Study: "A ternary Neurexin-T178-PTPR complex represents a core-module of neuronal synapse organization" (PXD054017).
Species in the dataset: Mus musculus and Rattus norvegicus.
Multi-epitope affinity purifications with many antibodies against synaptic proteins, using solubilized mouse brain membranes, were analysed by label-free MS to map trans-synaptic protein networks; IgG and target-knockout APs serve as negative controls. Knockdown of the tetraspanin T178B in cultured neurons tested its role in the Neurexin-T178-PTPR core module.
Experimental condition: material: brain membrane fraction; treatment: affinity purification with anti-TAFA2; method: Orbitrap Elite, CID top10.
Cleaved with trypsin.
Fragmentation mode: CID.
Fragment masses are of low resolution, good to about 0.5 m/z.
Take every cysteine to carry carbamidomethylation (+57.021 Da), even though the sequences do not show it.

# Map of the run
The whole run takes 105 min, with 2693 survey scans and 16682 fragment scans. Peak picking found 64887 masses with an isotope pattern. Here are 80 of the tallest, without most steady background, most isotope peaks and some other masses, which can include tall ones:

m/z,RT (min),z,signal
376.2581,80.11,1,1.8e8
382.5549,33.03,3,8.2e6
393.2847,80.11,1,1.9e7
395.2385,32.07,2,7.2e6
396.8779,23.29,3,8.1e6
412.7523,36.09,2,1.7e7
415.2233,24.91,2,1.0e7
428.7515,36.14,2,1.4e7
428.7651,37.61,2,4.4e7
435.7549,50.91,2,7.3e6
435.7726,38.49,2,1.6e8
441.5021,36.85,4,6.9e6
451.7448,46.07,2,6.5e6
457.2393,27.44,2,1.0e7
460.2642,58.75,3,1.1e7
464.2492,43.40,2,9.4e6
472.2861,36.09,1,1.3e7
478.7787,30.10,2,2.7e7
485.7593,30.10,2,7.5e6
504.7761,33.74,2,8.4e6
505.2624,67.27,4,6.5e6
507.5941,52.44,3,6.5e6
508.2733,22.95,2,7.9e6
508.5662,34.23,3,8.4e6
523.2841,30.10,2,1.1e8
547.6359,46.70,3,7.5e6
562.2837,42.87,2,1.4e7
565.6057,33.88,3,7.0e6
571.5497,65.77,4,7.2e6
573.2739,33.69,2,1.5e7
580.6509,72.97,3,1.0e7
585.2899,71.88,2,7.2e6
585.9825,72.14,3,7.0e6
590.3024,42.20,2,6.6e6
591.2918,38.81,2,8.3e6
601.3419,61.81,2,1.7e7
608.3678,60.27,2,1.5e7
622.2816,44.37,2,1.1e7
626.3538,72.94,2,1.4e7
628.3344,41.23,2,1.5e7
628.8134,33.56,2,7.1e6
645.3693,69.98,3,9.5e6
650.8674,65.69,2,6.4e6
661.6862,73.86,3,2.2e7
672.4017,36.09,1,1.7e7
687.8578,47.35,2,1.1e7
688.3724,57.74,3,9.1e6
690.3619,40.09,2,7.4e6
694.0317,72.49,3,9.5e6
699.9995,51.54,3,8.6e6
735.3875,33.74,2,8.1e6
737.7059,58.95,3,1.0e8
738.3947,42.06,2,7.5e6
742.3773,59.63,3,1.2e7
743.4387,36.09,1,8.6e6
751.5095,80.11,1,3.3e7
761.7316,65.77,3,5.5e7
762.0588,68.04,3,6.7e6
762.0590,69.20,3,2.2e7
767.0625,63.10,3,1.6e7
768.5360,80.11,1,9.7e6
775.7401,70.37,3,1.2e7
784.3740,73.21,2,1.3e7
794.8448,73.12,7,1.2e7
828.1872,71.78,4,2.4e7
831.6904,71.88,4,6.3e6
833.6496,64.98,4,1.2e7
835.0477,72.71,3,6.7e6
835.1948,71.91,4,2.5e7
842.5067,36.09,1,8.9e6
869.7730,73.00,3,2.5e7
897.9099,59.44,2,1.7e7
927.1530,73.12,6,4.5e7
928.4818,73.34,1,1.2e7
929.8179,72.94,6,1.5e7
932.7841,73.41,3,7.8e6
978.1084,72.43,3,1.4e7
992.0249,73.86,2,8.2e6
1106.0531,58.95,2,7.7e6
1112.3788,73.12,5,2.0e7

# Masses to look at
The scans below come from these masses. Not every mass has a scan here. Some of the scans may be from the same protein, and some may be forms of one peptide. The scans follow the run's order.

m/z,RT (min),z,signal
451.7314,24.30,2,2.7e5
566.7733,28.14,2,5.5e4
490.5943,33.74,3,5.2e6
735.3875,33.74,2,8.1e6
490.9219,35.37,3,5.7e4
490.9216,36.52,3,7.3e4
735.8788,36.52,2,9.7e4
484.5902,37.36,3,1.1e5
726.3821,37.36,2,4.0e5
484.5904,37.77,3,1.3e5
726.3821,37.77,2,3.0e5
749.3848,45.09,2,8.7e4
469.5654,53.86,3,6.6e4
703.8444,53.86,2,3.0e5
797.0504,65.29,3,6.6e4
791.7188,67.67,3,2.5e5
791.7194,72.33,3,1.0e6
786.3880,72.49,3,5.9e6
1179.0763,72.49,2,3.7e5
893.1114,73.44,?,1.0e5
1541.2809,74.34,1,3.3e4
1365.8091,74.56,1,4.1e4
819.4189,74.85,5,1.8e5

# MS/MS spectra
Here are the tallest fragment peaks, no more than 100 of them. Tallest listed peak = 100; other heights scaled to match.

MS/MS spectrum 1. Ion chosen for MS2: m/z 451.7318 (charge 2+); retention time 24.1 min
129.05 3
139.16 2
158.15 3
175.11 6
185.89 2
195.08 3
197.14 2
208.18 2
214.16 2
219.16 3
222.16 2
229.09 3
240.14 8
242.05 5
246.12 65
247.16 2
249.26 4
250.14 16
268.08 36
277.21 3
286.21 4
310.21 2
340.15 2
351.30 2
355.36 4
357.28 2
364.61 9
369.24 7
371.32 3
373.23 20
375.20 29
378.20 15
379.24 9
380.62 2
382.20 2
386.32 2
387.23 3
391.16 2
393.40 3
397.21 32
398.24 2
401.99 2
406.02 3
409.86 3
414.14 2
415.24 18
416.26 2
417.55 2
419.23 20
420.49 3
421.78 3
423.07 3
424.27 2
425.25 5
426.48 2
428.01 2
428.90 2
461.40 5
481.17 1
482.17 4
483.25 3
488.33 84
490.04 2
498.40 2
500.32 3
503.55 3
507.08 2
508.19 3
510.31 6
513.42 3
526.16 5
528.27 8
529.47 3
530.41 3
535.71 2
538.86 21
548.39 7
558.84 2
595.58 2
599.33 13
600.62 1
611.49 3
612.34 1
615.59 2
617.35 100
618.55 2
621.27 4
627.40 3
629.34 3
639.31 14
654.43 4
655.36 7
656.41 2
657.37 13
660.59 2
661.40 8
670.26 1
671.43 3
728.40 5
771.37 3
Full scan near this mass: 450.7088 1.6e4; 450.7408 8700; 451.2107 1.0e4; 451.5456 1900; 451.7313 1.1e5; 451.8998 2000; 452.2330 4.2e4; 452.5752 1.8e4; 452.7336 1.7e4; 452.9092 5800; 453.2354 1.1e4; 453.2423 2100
Peak assignments:
175.11 y(1)
246.12 y(2)
375.20 y(3)
488.33 y(4)
617.35 y(5)
286.21 b(2)
415.24 b(3)
528.27 b(4)
657.37 b(5)
728.40 b(6)
364.61 b(6)^2+
158.15 y(1)-NH3
599.33 y(5)-H2O
378.20 y(6)-H2O^2+
268.08 b(2)-H2O
397.21 b(3)-H2O
510.31 b(4)-H2O
639.31 b(5)-H2O
416.26 b(3) isotope
618.55 y(5) isotope
Call: EK(+27.99)ELEAR - low / (+27.99)-EKELEAR - low
These differ only in where the modification sits.
Source protein: Flotillin-1 (Flot1, O08917)

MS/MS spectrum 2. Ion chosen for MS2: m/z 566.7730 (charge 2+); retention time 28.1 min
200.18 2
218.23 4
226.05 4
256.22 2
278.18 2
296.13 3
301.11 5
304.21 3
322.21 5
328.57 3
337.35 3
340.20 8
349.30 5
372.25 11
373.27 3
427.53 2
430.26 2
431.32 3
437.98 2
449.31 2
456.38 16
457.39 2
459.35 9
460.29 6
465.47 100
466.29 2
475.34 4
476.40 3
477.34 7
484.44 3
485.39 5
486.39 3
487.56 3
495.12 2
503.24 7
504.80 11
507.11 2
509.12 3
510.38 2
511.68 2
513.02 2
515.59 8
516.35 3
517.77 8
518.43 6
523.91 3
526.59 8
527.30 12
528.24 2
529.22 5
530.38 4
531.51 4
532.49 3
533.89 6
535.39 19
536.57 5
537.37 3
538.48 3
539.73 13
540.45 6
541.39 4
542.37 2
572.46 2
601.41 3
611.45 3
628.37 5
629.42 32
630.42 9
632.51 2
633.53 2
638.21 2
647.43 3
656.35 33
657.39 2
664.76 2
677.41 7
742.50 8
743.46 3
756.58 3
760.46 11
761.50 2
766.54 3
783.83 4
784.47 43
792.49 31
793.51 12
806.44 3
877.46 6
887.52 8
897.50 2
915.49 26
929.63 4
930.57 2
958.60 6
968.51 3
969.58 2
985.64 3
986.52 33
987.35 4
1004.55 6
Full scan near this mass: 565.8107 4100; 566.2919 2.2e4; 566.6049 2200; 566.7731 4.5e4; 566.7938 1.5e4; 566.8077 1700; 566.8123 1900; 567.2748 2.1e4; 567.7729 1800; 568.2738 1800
Peak assignments:
218.23 y(2)
349.30 y(3)
477.34 y(4)
677.41 y(6)
806.44 y(7)
877.46 y(8)
256.22 b(2)
456.38 b(4)
527.30 b(5)
656.35 b(6)
784.47 b(7)
915.49 b(8)
986.52 b(9)
200.18 y(2)-H2O
459.35 y(4)-H2O
510.38 b(5)-NH3
897.50 b(8)-H2O
968.51 b(9)-H2O
457.39 b(4) isotope
528.24 b(5) isotope
657.39 b(6) isotope
969.58 b(9)-H2O isotope
987.35 b(9) isotope
Call: (+27.99)-ARAEAEQMAK - high
Source protein: Flotillin-1 (Flot1, O08917)

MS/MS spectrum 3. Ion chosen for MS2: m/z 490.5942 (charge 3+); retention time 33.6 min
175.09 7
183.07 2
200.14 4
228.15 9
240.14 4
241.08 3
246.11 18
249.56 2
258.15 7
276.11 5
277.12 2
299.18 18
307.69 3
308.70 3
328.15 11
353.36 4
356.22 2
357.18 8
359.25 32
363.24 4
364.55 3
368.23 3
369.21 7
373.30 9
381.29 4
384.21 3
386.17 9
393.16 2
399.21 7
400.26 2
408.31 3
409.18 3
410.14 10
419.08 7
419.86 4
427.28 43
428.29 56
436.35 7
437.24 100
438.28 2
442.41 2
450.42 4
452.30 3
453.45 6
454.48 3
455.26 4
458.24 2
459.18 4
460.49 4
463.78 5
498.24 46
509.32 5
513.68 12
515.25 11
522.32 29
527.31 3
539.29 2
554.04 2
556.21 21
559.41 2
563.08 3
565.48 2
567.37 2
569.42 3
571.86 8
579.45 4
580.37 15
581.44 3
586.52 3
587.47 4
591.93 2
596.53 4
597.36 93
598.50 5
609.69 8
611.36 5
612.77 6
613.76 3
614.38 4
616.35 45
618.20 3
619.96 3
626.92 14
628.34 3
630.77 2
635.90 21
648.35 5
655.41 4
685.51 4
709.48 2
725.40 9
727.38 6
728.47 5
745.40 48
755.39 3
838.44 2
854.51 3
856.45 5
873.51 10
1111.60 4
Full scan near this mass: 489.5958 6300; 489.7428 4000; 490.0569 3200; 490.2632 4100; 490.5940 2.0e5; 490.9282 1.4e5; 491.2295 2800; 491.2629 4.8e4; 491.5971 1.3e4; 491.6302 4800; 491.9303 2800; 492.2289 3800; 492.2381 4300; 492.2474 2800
Peak assignments:
175.09 y(1)
246.11 y(2)
359.25 y(3)
616.35 y(5)
745.40 y(6)
373.30 y(6)^2+
873.51 y(7)
437.24 y(7)^2+
522.32 y(9)^2+
571.86 y(10)^2+
635.90 y(11)^2+
200.14 b(2)
328.15 b(3)
427.28 b(4)
498.24 b(5)
597.36 b(6)
299.18 b(6)^2+
725.40 b(7)
854.51 b(8)
1111.60 b(10)
556.21 b(10)^2+
228.15 y(2)-H2O
626.92 y(11)-H2O^2+
183.07 b(2)-NH3
409.18 b(4)-H2O
410.14 b(4)-NH3
598.50 b(6) isotope
Call: AQQVAVQEQEIAR - very high
Source protein: Flotillin-1 (Flot1, O08917)

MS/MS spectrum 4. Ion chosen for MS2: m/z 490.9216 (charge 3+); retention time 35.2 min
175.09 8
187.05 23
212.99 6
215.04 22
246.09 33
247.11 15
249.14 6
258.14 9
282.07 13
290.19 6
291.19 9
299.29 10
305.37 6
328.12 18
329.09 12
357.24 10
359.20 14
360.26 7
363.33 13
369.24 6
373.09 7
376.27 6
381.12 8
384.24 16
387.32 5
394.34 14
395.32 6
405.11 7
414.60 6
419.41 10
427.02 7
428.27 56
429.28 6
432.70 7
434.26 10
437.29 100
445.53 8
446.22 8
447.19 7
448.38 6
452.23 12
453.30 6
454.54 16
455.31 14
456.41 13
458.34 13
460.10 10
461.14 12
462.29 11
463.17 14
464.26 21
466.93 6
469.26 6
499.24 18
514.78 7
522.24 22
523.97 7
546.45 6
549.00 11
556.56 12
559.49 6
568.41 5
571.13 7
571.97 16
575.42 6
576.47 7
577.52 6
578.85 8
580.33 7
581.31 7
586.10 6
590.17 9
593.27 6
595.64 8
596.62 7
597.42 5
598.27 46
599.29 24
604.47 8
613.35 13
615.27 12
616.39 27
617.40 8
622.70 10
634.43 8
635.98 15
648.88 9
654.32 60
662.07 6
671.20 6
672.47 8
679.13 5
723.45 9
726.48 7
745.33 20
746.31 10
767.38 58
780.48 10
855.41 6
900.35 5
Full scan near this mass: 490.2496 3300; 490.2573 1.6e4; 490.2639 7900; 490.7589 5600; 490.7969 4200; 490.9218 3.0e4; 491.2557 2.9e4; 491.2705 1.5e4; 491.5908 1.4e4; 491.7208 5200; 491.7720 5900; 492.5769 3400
Relative to scan 3, the neutral mass is about 0.98 Da heavier. The peaks in common include that scan's y(2), y(3), y(5), y(6), y(7)^2+, y(9)^2+, y(10)^2+ and y(11)^2+.
Peak assignments:
175.09 y(1)
246.09 y(2)
359.20 y(3)
616.39 y(5)
745.33 y(6)
437.29 y(7)^2+
522.24 y(9)^2+
571.97 y(10)^2+
635.98 y(11)^2+
499.24 b(5)
598.27 b(6)
726.48 b(7)
855.41 b(8)
613.35 b(11)^2+
648.88 b(12)^2+
428.27 b(8)^2+ or b(4)
617.40 y(5) isotope
746.31 y(6) isotope
Call: AQ(+0.98)QVAVQEQEIAR - moderate / AQQ(+0.98)VAVQEQEIAR - very low
These differ only in where the modification sits.
Source protein: Flotillin-1 (Flot1, O08917)

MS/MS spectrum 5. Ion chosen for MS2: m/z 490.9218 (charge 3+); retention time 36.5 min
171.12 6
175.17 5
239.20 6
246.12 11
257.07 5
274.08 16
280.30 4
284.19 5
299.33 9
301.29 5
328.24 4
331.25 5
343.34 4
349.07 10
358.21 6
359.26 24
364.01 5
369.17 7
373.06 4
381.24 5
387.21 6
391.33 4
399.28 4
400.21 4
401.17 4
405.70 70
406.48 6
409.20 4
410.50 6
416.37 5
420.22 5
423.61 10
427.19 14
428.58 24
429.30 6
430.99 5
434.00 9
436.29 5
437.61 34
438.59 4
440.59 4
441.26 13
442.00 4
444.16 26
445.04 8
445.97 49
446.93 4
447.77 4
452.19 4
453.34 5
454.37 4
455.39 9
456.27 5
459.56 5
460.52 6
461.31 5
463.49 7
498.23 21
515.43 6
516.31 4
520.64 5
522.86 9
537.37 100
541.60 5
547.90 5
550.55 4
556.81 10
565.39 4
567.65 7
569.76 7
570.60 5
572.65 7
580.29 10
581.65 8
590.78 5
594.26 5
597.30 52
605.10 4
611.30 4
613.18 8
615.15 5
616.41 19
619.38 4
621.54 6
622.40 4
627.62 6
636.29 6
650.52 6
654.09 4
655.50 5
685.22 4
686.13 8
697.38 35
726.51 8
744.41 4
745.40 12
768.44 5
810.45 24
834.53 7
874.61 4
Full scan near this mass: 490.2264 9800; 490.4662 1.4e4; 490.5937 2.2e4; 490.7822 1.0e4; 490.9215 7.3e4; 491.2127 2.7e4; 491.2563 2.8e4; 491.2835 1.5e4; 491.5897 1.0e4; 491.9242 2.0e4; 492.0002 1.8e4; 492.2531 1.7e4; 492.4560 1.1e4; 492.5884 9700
Relative to scan 3, this peptide measures about 0.98 Da heavier. The peaks in common include that scan's b(6), b(6)^2+, y(1), y(2), y(3), y(5), y(6) and y(7)^2+.
Peak assignments:
175.17 y(1)
246.12 y(2)
359.26 y(3)
616.41 y(5)
745.40 y(6)
437.61 y(7)^2+
522.86 y(9)^2+
427.19 b(4)
498.23 b(5)
597.30 b(6)
299.33 b(6)^2+
556.81 b(10)^2+
613.18 b(11)^2+
409.20 b(4)-H2O
580.29 b(6)-NH3
428.58 b(8)^2+ or y(7)-H2O^2+
Call: AQQVAVQ(+0.98)EQEIAR - very high
Source protein: Flotillin-1 (Flot1, O08917)

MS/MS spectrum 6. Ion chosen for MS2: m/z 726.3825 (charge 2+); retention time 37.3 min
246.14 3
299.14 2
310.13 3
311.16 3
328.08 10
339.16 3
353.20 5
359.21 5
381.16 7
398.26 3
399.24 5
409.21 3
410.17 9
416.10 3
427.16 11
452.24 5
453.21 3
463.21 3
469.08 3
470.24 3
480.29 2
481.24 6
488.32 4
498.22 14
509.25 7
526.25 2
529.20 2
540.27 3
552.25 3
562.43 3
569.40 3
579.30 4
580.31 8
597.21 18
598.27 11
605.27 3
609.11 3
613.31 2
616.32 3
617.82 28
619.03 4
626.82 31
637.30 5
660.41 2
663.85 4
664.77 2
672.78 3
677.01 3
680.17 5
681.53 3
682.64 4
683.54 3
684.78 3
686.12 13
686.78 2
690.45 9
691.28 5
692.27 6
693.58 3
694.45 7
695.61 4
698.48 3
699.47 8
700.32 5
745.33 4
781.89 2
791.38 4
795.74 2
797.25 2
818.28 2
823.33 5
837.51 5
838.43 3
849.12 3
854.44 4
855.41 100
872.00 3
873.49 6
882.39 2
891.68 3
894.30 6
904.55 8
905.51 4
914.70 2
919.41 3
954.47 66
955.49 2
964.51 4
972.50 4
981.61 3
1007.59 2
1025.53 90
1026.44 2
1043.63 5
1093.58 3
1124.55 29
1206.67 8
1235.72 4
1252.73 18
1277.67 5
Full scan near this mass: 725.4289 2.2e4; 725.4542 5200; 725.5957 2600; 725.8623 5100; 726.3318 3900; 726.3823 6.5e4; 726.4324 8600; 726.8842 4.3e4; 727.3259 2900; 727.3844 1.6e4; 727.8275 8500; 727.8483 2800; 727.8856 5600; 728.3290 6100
Peak assignments: no assignments
Call: no reliable match

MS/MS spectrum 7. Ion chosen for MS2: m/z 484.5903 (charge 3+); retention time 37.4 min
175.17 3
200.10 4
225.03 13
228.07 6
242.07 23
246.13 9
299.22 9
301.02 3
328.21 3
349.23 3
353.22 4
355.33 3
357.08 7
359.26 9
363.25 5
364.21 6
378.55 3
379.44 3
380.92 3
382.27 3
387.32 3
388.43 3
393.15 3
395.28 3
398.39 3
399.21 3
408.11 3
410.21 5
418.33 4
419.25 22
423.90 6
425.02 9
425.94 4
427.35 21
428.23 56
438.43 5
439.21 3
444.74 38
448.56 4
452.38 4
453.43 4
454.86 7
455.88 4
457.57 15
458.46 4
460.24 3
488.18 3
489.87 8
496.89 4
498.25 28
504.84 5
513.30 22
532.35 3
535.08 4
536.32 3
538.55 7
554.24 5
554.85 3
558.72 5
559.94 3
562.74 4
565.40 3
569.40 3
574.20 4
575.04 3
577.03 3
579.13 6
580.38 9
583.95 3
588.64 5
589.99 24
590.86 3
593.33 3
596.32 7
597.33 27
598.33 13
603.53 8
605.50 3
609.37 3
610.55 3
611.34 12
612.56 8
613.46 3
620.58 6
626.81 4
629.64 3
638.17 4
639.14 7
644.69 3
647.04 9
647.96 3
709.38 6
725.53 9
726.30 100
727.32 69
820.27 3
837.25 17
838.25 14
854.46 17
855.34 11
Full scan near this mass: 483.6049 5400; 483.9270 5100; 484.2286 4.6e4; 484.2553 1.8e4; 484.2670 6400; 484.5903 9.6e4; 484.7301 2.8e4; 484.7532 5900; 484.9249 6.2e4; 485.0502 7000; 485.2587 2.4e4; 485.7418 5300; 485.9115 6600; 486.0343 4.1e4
Compared with scan 3, this peptide measures about 18.01 Da lighter. Recurring here: that scan's b(5), b(6), b(6)^2+, b(7), b(8), y(1), y(2) and y(3). Moved by the same mass, divided by the ion's charge: scan 3's y(5) to 598.33, y(9)^2+ to 513.30.
Peak assignments:
175.17 y(1)
246.13 y(2)
359.26 y(3)
598.33 y(5)
513.30 y(9)^2+
200.10 b(2)
328.21 b(3)
427.35 b(4)
498.25 b(5)
597.33 b(6)
299.22 b(6)^2+
725.53 b(7)
854.46 b(8)
580.38 y(5)-H2O or b(6)-NH3
Call: AQQVAVQEQE(-18.01)IAR - moderate / AQQVAVQE(-18.01)QEIAR - very low
These differ only in where the modification sits.
Source protein: Flotillin-1 (Flot1, O08917)

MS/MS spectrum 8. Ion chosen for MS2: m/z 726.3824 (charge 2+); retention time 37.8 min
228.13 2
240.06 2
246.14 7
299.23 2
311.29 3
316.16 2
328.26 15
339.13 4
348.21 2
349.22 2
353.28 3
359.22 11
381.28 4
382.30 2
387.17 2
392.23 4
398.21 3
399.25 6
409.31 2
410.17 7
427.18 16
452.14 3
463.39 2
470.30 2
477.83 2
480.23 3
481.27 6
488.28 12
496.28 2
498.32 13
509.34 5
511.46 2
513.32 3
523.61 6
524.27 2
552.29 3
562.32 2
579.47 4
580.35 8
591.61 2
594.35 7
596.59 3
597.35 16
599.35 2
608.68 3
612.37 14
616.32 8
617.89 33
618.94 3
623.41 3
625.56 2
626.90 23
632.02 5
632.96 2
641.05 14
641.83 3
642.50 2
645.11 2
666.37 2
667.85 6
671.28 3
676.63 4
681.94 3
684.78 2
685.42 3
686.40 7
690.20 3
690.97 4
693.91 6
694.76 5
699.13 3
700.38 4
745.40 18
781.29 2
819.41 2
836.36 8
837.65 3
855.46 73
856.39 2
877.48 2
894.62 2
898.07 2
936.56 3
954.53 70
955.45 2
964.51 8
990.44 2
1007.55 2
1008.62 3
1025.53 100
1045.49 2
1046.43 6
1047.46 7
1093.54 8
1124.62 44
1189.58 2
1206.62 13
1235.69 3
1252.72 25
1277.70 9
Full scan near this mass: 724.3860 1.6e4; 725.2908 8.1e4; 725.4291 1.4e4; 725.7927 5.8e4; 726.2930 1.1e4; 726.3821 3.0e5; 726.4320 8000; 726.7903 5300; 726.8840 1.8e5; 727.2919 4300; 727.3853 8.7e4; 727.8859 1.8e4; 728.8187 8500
Peak assignments: no assignments
Call: unassigned

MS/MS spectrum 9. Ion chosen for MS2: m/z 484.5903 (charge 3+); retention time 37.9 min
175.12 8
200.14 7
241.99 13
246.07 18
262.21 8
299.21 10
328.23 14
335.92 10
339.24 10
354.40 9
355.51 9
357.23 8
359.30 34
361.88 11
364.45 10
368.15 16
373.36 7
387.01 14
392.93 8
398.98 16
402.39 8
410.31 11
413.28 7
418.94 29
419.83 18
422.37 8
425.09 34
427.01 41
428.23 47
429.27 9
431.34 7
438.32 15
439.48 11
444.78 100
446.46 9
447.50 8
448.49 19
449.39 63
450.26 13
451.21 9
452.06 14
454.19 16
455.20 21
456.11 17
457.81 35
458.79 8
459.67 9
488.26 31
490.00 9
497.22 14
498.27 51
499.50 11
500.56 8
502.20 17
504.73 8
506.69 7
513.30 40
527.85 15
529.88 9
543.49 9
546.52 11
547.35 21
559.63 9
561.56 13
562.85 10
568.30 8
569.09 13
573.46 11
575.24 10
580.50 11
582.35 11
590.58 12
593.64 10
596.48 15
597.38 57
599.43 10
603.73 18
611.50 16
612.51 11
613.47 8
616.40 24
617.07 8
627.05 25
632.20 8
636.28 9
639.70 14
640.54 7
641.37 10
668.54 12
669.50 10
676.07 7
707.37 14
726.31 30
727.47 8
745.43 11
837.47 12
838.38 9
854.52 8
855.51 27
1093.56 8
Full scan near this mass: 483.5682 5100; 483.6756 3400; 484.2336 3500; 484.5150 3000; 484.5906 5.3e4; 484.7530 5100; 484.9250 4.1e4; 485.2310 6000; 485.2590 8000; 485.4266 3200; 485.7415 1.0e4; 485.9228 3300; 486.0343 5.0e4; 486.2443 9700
Peak assignments: no assignments
Call: no peptide assigned

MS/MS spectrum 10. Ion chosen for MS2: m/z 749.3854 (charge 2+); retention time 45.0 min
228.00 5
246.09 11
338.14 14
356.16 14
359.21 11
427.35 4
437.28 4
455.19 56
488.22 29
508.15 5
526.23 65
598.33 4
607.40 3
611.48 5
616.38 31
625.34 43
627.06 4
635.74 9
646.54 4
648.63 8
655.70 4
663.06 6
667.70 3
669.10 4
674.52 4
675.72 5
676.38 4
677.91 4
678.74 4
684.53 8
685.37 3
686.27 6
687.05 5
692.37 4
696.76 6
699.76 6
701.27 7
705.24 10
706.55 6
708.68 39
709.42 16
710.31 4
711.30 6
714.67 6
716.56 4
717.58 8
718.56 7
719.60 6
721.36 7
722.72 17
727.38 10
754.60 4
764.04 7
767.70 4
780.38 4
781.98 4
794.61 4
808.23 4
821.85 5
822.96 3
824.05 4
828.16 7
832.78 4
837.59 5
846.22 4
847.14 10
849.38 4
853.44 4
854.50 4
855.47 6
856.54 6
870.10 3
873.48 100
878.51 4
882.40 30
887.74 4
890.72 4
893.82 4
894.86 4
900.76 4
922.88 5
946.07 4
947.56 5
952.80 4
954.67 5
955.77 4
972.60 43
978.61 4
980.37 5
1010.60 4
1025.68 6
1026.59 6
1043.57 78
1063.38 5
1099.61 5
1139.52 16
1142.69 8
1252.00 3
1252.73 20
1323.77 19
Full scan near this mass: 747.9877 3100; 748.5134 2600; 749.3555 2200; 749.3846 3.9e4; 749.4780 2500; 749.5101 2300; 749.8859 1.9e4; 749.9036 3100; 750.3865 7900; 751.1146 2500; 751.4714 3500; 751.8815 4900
Compared with scan 3, the neutral mass is about 28.00 Da heavier. The peaks in common include that scan's y(2), y(3), y(5), y(7) and y(11)^2+. Moved by the same mass: scan 3's b(3) to 356.16, b(4) to 455.19, b(5) to 526.23, b(6) to 625.34, b(8) to 882.40.
Peak assignments:
246.09 y(2)
359.21 y(3)
488.22 y(4)
616.38 y(5)
873.48 y(7)
972.60 y(8)
1043.57 y(9)
1142.69 y(10)
635.74 y(11)^2+
356.16 b(3)
455.19 b(4)
526.23 b(5)
625.34 b(6)
882.40 b(8)
1010.60 b(9)
1139.52 b(10)
1323.77 b(12)
598.33 y(5)-H2O
727.38 y(6)-H2O
855.47 y(7)-H2O
1026.59 y(9)-NH3
338.14 b(3)-H2O
607.40 b(6)-H2O
1252.73 b(11) or y(11)-H2O
Call: (+27.99)-AQQVAVQEQEIAR - high
Source protein: Flotillin-1 (Flot1, O08917)

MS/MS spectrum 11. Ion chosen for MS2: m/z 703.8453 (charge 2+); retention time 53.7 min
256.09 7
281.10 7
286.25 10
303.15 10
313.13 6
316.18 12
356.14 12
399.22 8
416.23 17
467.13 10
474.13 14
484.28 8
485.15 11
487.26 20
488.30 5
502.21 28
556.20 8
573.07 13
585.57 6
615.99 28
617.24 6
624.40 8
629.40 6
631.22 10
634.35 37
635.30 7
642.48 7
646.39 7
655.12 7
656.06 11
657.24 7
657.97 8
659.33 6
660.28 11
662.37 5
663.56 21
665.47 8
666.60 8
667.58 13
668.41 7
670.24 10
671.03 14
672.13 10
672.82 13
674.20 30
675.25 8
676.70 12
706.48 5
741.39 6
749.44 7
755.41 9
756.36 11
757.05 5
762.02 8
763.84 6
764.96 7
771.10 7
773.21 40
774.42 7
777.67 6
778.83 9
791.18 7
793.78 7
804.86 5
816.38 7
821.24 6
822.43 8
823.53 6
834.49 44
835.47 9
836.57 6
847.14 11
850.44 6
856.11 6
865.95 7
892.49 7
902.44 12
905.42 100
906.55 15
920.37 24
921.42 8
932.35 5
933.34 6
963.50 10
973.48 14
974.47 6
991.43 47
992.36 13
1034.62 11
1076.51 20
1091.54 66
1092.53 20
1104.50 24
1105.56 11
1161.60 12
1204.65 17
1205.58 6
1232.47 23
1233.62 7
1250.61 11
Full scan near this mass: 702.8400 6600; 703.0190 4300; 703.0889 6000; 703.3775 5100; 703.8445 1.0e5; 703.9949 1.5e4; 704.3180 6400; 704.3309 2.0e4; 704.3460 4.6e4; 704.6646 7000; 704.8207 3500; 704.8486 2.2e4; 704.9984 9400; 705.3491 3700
Peak assignments:
303.15 y(3)
416.23 y(4)
487.26 y(5)
634.35 y(6)
834.49 y(8)
905.42 y(9)
1034.62 y(10)
1091.54 y(11)
624.40 y(12)^2+
316.18 b(2)
502.21 b(4)
773.21 b(7)
920.37 b(8)
991.43 b(9)
1104.50 b(10)
1161.60 b(11)
1232.47 b(12)
399.22 y(4)-NH3
816.38 y(8)-H2O
356.14 b(3)-NH3
484.28 b(4)-H2O
485.15 b(4)-NH3
556.20 b(5)-NH3
756.36 b(7)-NH3
902.44 b(8)-H2O
973.48 b(9)-H2O
474.13 a(4)
1076.51 a(10)
488.30 y(5) isotope
635.30 y(6) isotope
835.47 y(8) isotope
906.55 y(9) isotope
921.42 b(8) isotope
992.36 b(9) isotope
1092.53 y(11) isotope
1105.56 b(10) isotope
1233.62 b(12) isotope
Call: (+27.99)-MRGEAEAFAIGAR - high
Source protein: Flotillin-1 (Flot1, O08917)

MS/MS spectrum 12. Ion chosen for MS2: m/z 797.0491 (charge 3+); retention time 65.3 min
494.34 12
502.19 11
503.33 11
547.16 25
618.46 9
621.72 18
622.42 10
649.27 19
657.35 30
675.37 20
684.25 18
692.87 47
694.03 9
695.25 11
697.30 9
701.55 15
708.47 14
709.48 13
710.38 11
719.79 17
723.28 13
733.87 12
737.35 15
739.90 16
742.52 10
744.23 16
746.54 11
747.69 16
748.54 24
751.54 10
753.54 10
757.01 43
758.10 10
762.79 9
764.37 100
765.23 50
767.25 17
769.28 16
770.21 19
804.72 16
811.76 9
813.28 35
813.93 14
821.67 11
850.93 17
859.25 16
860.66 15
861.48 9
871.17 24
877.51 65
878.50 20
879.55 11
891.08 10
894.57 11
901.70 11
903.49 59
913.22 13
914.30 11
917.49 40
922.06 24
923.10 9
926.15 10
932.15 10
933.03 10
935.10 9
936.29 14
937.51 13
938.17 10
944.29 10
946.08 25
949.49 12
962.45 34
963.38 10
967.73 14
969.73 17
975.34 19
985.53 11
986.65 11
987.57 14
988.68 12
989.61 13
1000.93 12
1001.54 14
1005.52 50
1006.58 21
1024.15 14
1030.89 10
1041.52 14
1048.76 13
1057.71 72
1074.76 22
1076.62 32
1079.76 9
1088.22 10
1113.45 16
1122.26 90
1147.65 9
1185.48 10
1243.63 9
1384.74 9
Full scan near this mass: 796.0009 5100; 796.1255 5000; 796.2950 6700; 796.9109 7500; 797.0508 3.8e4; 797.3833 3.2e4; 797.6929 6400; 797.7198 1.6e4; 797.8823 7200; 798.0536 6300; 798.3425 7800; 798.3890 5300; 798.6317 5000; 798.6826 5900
Peak assignments:
502.19 y(4)
649.27 y(5)
764.37 y(6)
877.51 y(7)
1005.52 y(8)
1076.62 y(9)
1147.65 y(10)
922.06 y(15)^2+
1030.89 y(17)^2+
547.16 b(5)
675.37 b(6)
985.53 b(8)
1113.45 b(9)
621.72 b(10)^2+
657.35 b(11)^2+
1384.74 b(12)
692.87 b(12)^2+
757.01 b(13)^2+
813.28 b(14)^2+
871.17 b(15)^2+
1000.93 b(17)^2+
1057.71 b(18)^2+
1122.26 b(19)^2+
765.23 y(6) isotope
878.50 y(7) isotope
1006.58 y(8) isotope
Call: KAEAFQM(+15.99)YQEAAQLDM(+15.99)LLEK - very high
Source protein: Flotillin-1 (Flot1, O08917)

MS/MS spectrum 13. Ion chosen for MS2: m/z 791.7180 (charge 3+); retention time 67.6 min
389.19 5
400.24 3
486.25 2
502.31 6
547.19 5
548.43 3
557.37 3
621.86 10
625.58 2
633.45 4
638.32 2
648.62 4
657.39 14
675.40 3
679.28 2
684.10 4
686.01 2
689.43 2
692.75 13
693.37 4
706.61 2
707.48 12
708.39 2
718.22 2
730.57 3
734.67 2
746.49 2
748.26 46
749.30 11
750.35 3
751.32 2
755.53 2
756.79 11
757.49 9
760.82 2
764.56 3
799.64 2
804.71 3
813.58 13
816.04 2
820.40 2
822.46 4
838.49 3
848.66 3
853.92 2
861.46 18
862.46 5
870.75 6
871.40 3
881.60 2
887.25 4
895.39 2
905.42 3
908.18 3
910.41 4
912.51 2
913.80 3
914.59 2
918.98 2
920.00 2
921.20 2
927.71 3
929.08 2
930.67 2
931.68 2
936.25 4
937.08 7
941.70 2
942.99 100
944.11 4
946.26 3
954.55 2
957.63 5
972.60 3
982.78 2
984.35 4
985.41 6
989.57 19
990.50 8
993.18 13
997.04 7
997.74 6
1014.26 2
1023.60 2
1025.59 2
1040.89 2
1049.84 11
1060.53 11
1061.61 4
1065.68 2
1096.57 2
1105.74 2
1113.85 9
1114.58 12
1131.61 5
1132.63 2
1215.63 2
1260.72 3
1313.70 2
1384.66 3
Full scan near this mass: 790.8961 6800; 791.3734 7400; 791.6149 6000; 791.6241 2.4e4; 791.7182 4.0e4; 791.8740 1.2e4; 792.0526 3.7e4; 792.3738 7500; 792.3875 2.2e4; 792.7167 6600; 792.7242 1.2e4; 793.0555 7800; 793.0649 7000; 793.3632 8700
Compared with scan 12, this peptide measures about 15.99 Da lighter. Shared peaks include scan 12's b(6), b(8), b(10)^2+, b(12), b(12)^2+, b(13)^2+, b(14)^2+ and y(4). Moved by the same mass, divided by the ion's charge: scan 12's b(17)^2+ to 993.18, b(18)^2+ to 1049.84, y(5) to 633.45, y(6) to 748.26, y(7) to 861.46.
Peak assignments:
389.19 y(3)
502.31 y(4)
633.45 y(5)
748.26 y(6)
861.46 y(7)
989.57 y(8)
1060.53 y(9)
1131.61 y(10)
1260.72 y(11)
400.24 b(4)
547.19 b(5)
675.40 b(6)
822.46 b(7)
985.41 b(8)
621.86 b(10)^2+
1384.66 b(12)
692.75 b(12)^2+
756.79 b(13)^2+
813.58 b(14)^2+
993.18 b(17)^2+
1049.84 b(18)^2+
657.39 b(11)^2+ or b(6)-H2O
1113.85 b(19)^2+ or y(19)-H2O^2+
749.30 y(6) isotope
862.46 y(7) isotope
990.50 y(8) isotope
1061.61 y(9) isotope
1132.63 y(10) isotope
Call: KAEAFQM(+15.99)YQEAAQLDMLLEK - very high
Source protein: Flotillin-1 (Flot1, O08917)

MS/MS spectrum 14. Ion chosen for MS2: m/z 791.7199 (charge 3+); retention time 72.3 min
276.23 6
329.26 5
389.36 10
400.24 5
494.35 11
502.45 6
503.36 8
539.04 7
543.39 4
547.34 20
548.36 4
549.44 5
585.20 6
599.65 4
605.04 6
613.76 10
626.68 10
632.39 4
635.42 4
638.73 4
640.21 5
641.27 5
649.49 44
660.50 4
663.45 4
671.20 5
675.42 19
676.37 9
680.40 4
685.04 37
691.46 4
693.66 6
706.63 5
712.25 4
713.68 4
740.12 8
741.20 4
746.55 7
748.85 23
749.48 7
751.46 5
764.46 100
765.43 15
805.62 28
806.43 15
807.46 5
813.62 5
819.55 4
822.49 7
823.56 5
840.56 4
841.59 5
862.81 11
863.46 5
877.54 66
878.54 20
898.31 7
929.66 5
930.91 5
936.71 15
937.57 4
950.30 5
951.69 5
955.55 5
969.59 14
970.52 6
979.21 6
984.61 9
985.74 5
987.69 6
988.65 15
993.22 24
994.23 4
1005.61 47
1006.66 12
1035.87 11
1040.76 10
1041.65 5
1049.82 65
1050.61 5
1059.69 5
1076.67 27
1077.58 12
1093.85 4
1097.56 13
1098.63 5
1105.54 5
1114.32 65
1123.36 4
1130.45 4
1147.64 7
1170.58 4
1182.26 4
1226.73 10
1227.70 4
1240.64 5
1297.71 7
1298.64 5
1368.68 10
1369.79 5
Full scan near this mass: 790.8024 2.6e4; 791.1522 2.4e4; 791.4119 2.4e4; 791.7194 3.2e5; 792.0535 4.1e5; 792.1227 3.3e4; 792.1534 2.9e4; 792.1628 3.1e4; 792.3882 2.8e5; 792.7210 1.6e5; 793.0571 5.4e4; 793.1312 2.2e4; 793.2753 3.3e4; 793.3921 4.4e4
Same precursor as scan 13, but 5 min later. A modification may sit on another residue here, which would move the fragments between the two sites. Recurring here: that scan's b(4), b(5), b(6), b(17)^2+, b(18)^2+, y(3) and y(4).
Peak assignments:
276.23 y(2)
389.36 y(3)
502.45 y(4)
764.46 y(6)
877.54 y(7)
1005.61 y(8)
503.36 y(8)^2+
1076.67 y(9)
1147.64 y(10)
329.26 b(3)
400.24 b(4)
547.34 b(5)
675.42 b(6)
969.59 b(8)
1097.56 b(9)
1226.73 b(10)
613.76 b(10)^2+
1297.71 b(11)
1368.68 b(12)
685.04 b(12)^2+
748.85 b(13)^2+
805.62 b(14)^2+
862.81 b(15)^2+
936.71 b(16)^2+
993.22 b(17)^2+
1049.82 b(18)^2+
1114.32 b(19)^2+
632.39 y(5)-NH3
988.65 y(8)-NH3
1040.76 b(18)-H2O^2+
649.49 y(5) or b(11)^2+
548.36 b(5) isotope
676.37 b(6) isotope
765.43 y(6) isotope
878.54 y(7) isotope
970.52 b(8) isotope
1006.66 y(8) isotope
1077.58 y(9) isotope
1098.63 b(9) isotope
1227.70 b(10) isotope
1298.64 b(11) isotope
1369.79 b(12) isotope
Call: KAEAFQMYQEAAQLDM(+15.99)LLEK - very high
Source protein: Flotillin-1 (Flot1, O08917)

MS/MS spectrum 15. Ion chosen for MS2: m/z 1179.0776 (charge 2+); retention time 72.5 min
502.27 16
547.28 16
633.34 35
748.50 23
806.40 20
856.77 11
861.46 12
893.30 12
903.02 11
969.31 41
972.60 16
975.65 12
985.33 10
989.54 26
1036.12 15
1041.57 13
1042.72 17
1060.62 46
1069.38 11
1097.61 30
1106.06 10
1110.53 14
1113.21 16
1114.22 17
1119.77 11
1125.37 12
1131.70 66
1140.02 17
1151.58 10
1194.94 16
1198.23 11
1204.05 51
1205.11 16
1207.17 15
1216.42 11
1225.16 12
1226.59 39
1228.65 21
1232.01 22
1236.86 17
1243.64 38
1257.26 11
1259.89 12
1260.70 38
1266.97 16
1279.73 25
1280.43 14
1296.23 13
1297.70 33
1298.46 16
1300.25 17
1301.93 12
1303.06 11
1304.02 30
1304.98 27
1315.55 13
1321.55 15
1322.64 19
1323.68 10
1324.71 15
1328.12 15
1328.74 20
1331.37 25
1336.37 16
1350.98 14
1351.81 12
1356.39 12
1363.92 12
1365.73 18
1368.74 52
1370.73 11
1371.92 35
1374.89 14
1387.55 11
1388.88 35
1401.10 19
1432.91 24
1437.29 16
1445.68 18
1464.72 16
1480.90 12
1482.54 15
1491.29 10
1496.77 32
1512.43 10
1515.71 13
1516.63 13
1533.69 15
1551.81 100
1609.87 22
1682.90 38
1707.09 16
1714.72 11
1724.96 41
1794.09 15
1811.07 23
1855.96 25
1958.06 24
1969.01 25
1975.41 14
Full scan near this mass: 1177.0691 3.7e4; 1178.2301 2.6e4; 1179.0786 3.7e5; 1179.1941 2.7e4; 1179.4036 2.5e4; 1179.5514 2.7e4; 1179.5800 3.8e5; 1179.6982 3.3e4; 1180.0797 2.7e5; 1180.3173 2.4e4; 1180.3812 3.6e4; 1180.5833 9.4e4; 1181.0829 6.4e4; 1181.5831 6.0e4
Relative to scan 13, this peptide measures about 15.99 Da lighter. Shared peaks include scan 13's y(4), y(5), y(6), y(7), y(8), y(9), y(10) and y(11). Shifted by that mass: scan 13's b(7) to 806.40, b(12) to 1368.74.
Peak assignments:
502.27 y(4)
633.34 y(5)
748.50 y(6)
861.46 y(7)
989.54 y(8)
1060.62 y(9)
1131.70 y(10)
1260.70 y(11)
1388.88 y(12)
1551.81 y(13)
1682.90 y(14)
1811.07 y(15)
1958.06 y(16)
547.28 b(5)
806.40 b(7)
1097.61 b(9)
1226.59 b(10)
1297.70 b(11)
1368.74 b(12)
1496.77 b(13)
1609.87 b(14)
1724.96 b(15)
1855.96 b(16)
1969.01 b(17)
972.60 y(8)-NH3
1370.73 y(12)-H2O
1279.73 b(11)-H2O
Call: KAEAFQMYQEAAQLDMLLEK - very high
Source protein: Flotillin-1 (Flot1, O08917)

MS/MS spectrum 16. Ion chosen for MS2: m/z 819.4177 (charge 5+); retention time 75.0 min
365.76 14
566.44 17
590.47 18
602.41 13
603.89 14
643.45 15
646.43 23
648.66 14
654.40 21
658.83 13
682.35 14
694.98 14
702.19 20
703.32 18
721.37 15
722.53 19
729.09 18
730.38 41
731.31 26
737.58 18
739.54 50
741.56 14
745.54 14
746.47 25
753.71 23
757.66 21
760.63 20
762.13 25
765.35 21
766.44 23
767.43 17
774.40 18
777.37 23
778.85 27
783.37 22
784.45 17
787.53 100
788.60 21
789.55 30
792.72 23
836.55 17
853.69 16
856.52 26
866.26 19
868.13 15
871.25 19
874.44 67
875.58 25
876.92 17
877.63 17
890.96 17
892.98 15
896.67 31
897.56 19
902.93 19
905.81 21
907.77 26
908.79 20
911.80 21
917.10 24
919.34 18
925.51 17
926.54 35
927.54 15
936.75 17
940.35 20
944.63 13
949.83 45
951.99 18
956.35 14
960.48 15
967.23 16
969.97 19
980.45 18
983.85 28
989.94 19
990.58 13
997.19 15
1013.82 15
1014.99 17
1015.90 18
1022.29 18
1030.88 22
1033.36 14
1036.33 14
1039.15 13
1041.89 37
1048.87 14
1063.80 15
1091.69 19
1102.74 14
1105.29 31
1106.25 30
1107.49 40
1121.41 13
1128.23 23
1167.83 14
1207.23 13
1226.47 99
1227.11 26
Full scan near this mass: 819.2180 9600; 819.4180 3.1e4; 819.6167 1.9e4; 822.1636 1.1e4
Peak assignments:
730.38 y(7)
787.53 y(8)
874.44 y(9)
949.83 b(25)^3+
926.54 b(24)^3+ or y(26)-H2O^3+
1041.89 b(18)^2+ or y(29)^3+
1226.47 b(10) or b(21)^2+
788.60 y(8) isotope
875.58 y(9) isotope
Call: KAEAFQMYQEAAQLDMLLEKLPQVAEEISGPLTSANK picked at isotope +1 - very low
Source protein: Flotillin-1 (Flot1, O08917), if the peptide is right

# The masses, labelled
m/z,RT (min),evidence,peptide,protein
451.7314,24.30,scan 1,EK(+27.99)ELEAR (site uncertain),Flot1
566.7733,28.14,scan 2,(+27.99)-ARAEAEQMAK,Flot1
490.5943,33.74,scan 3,AQQVAVQEQEIAR,Flot1
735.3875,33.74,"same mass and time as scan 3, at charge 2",AQQVAVQEQEIAR,Flot1
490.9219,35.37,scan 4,AQ(+0.98)QVAVQEQEIAR (site uncertain),Flot1
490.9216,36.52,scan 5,AQQVAVQ(+0.98)EQEIAR,Flot1
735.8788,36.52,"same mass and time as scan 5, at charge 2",AQQVAVQ(+0.98)EQEIAR,Flot1
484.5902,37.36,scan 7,AQQVAVQEQE(-18.01)IAR (site uncertain),Flot1
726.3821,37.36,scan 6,no label,-
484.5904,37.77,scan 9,no label,-
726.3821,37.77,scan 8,no label,-
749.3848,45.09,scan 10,(+27.99)-AQQVAVQEQEIAR,Flot1
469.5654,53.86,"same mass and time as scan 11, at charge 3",(+27.99)-MRGEAEAFAIGAR,Flot1
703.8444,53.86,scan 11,(+27.99)-MRGEAEAFAIGAR,Flot1
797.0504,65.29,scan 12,KAEAFQM(+15.99)YQEAAQLDM(+15.99)LLEK,Flot1
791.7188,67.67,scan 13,KAEAFQM(+15.99)YQEAAQLDMLLEK,Flot1
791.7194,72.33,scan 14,KAEAFQMYQEAAQLDM(+15.99)LLEK,Flot1
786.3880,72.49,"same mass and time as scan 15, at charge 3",KAEAFQMYQEAAQLDMLLEK,Flot1
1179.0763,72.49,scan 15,KAEAFQMYQEAAQLDMLLEK,Flot1
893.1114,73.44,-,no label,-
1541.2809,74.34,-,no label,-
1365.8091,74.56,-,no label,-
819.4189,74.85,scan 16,KAEAFQMYQEAAQLDMLLEKLPQVAEEISGPLTSANK picked at isotope +1 (only a guess),"Flot1, if the peptide is right"

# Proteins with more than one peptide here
- Scans 1, 2, 3, 4, 5, 7, 10, 11, 12, 13, 14 and 15: 5 peptides of Flotillin-1 (Flot1, O08917). These scans cover residues 262-274, 276-282 and 318-360 of its 428 residues. Scan 16 may belong here too.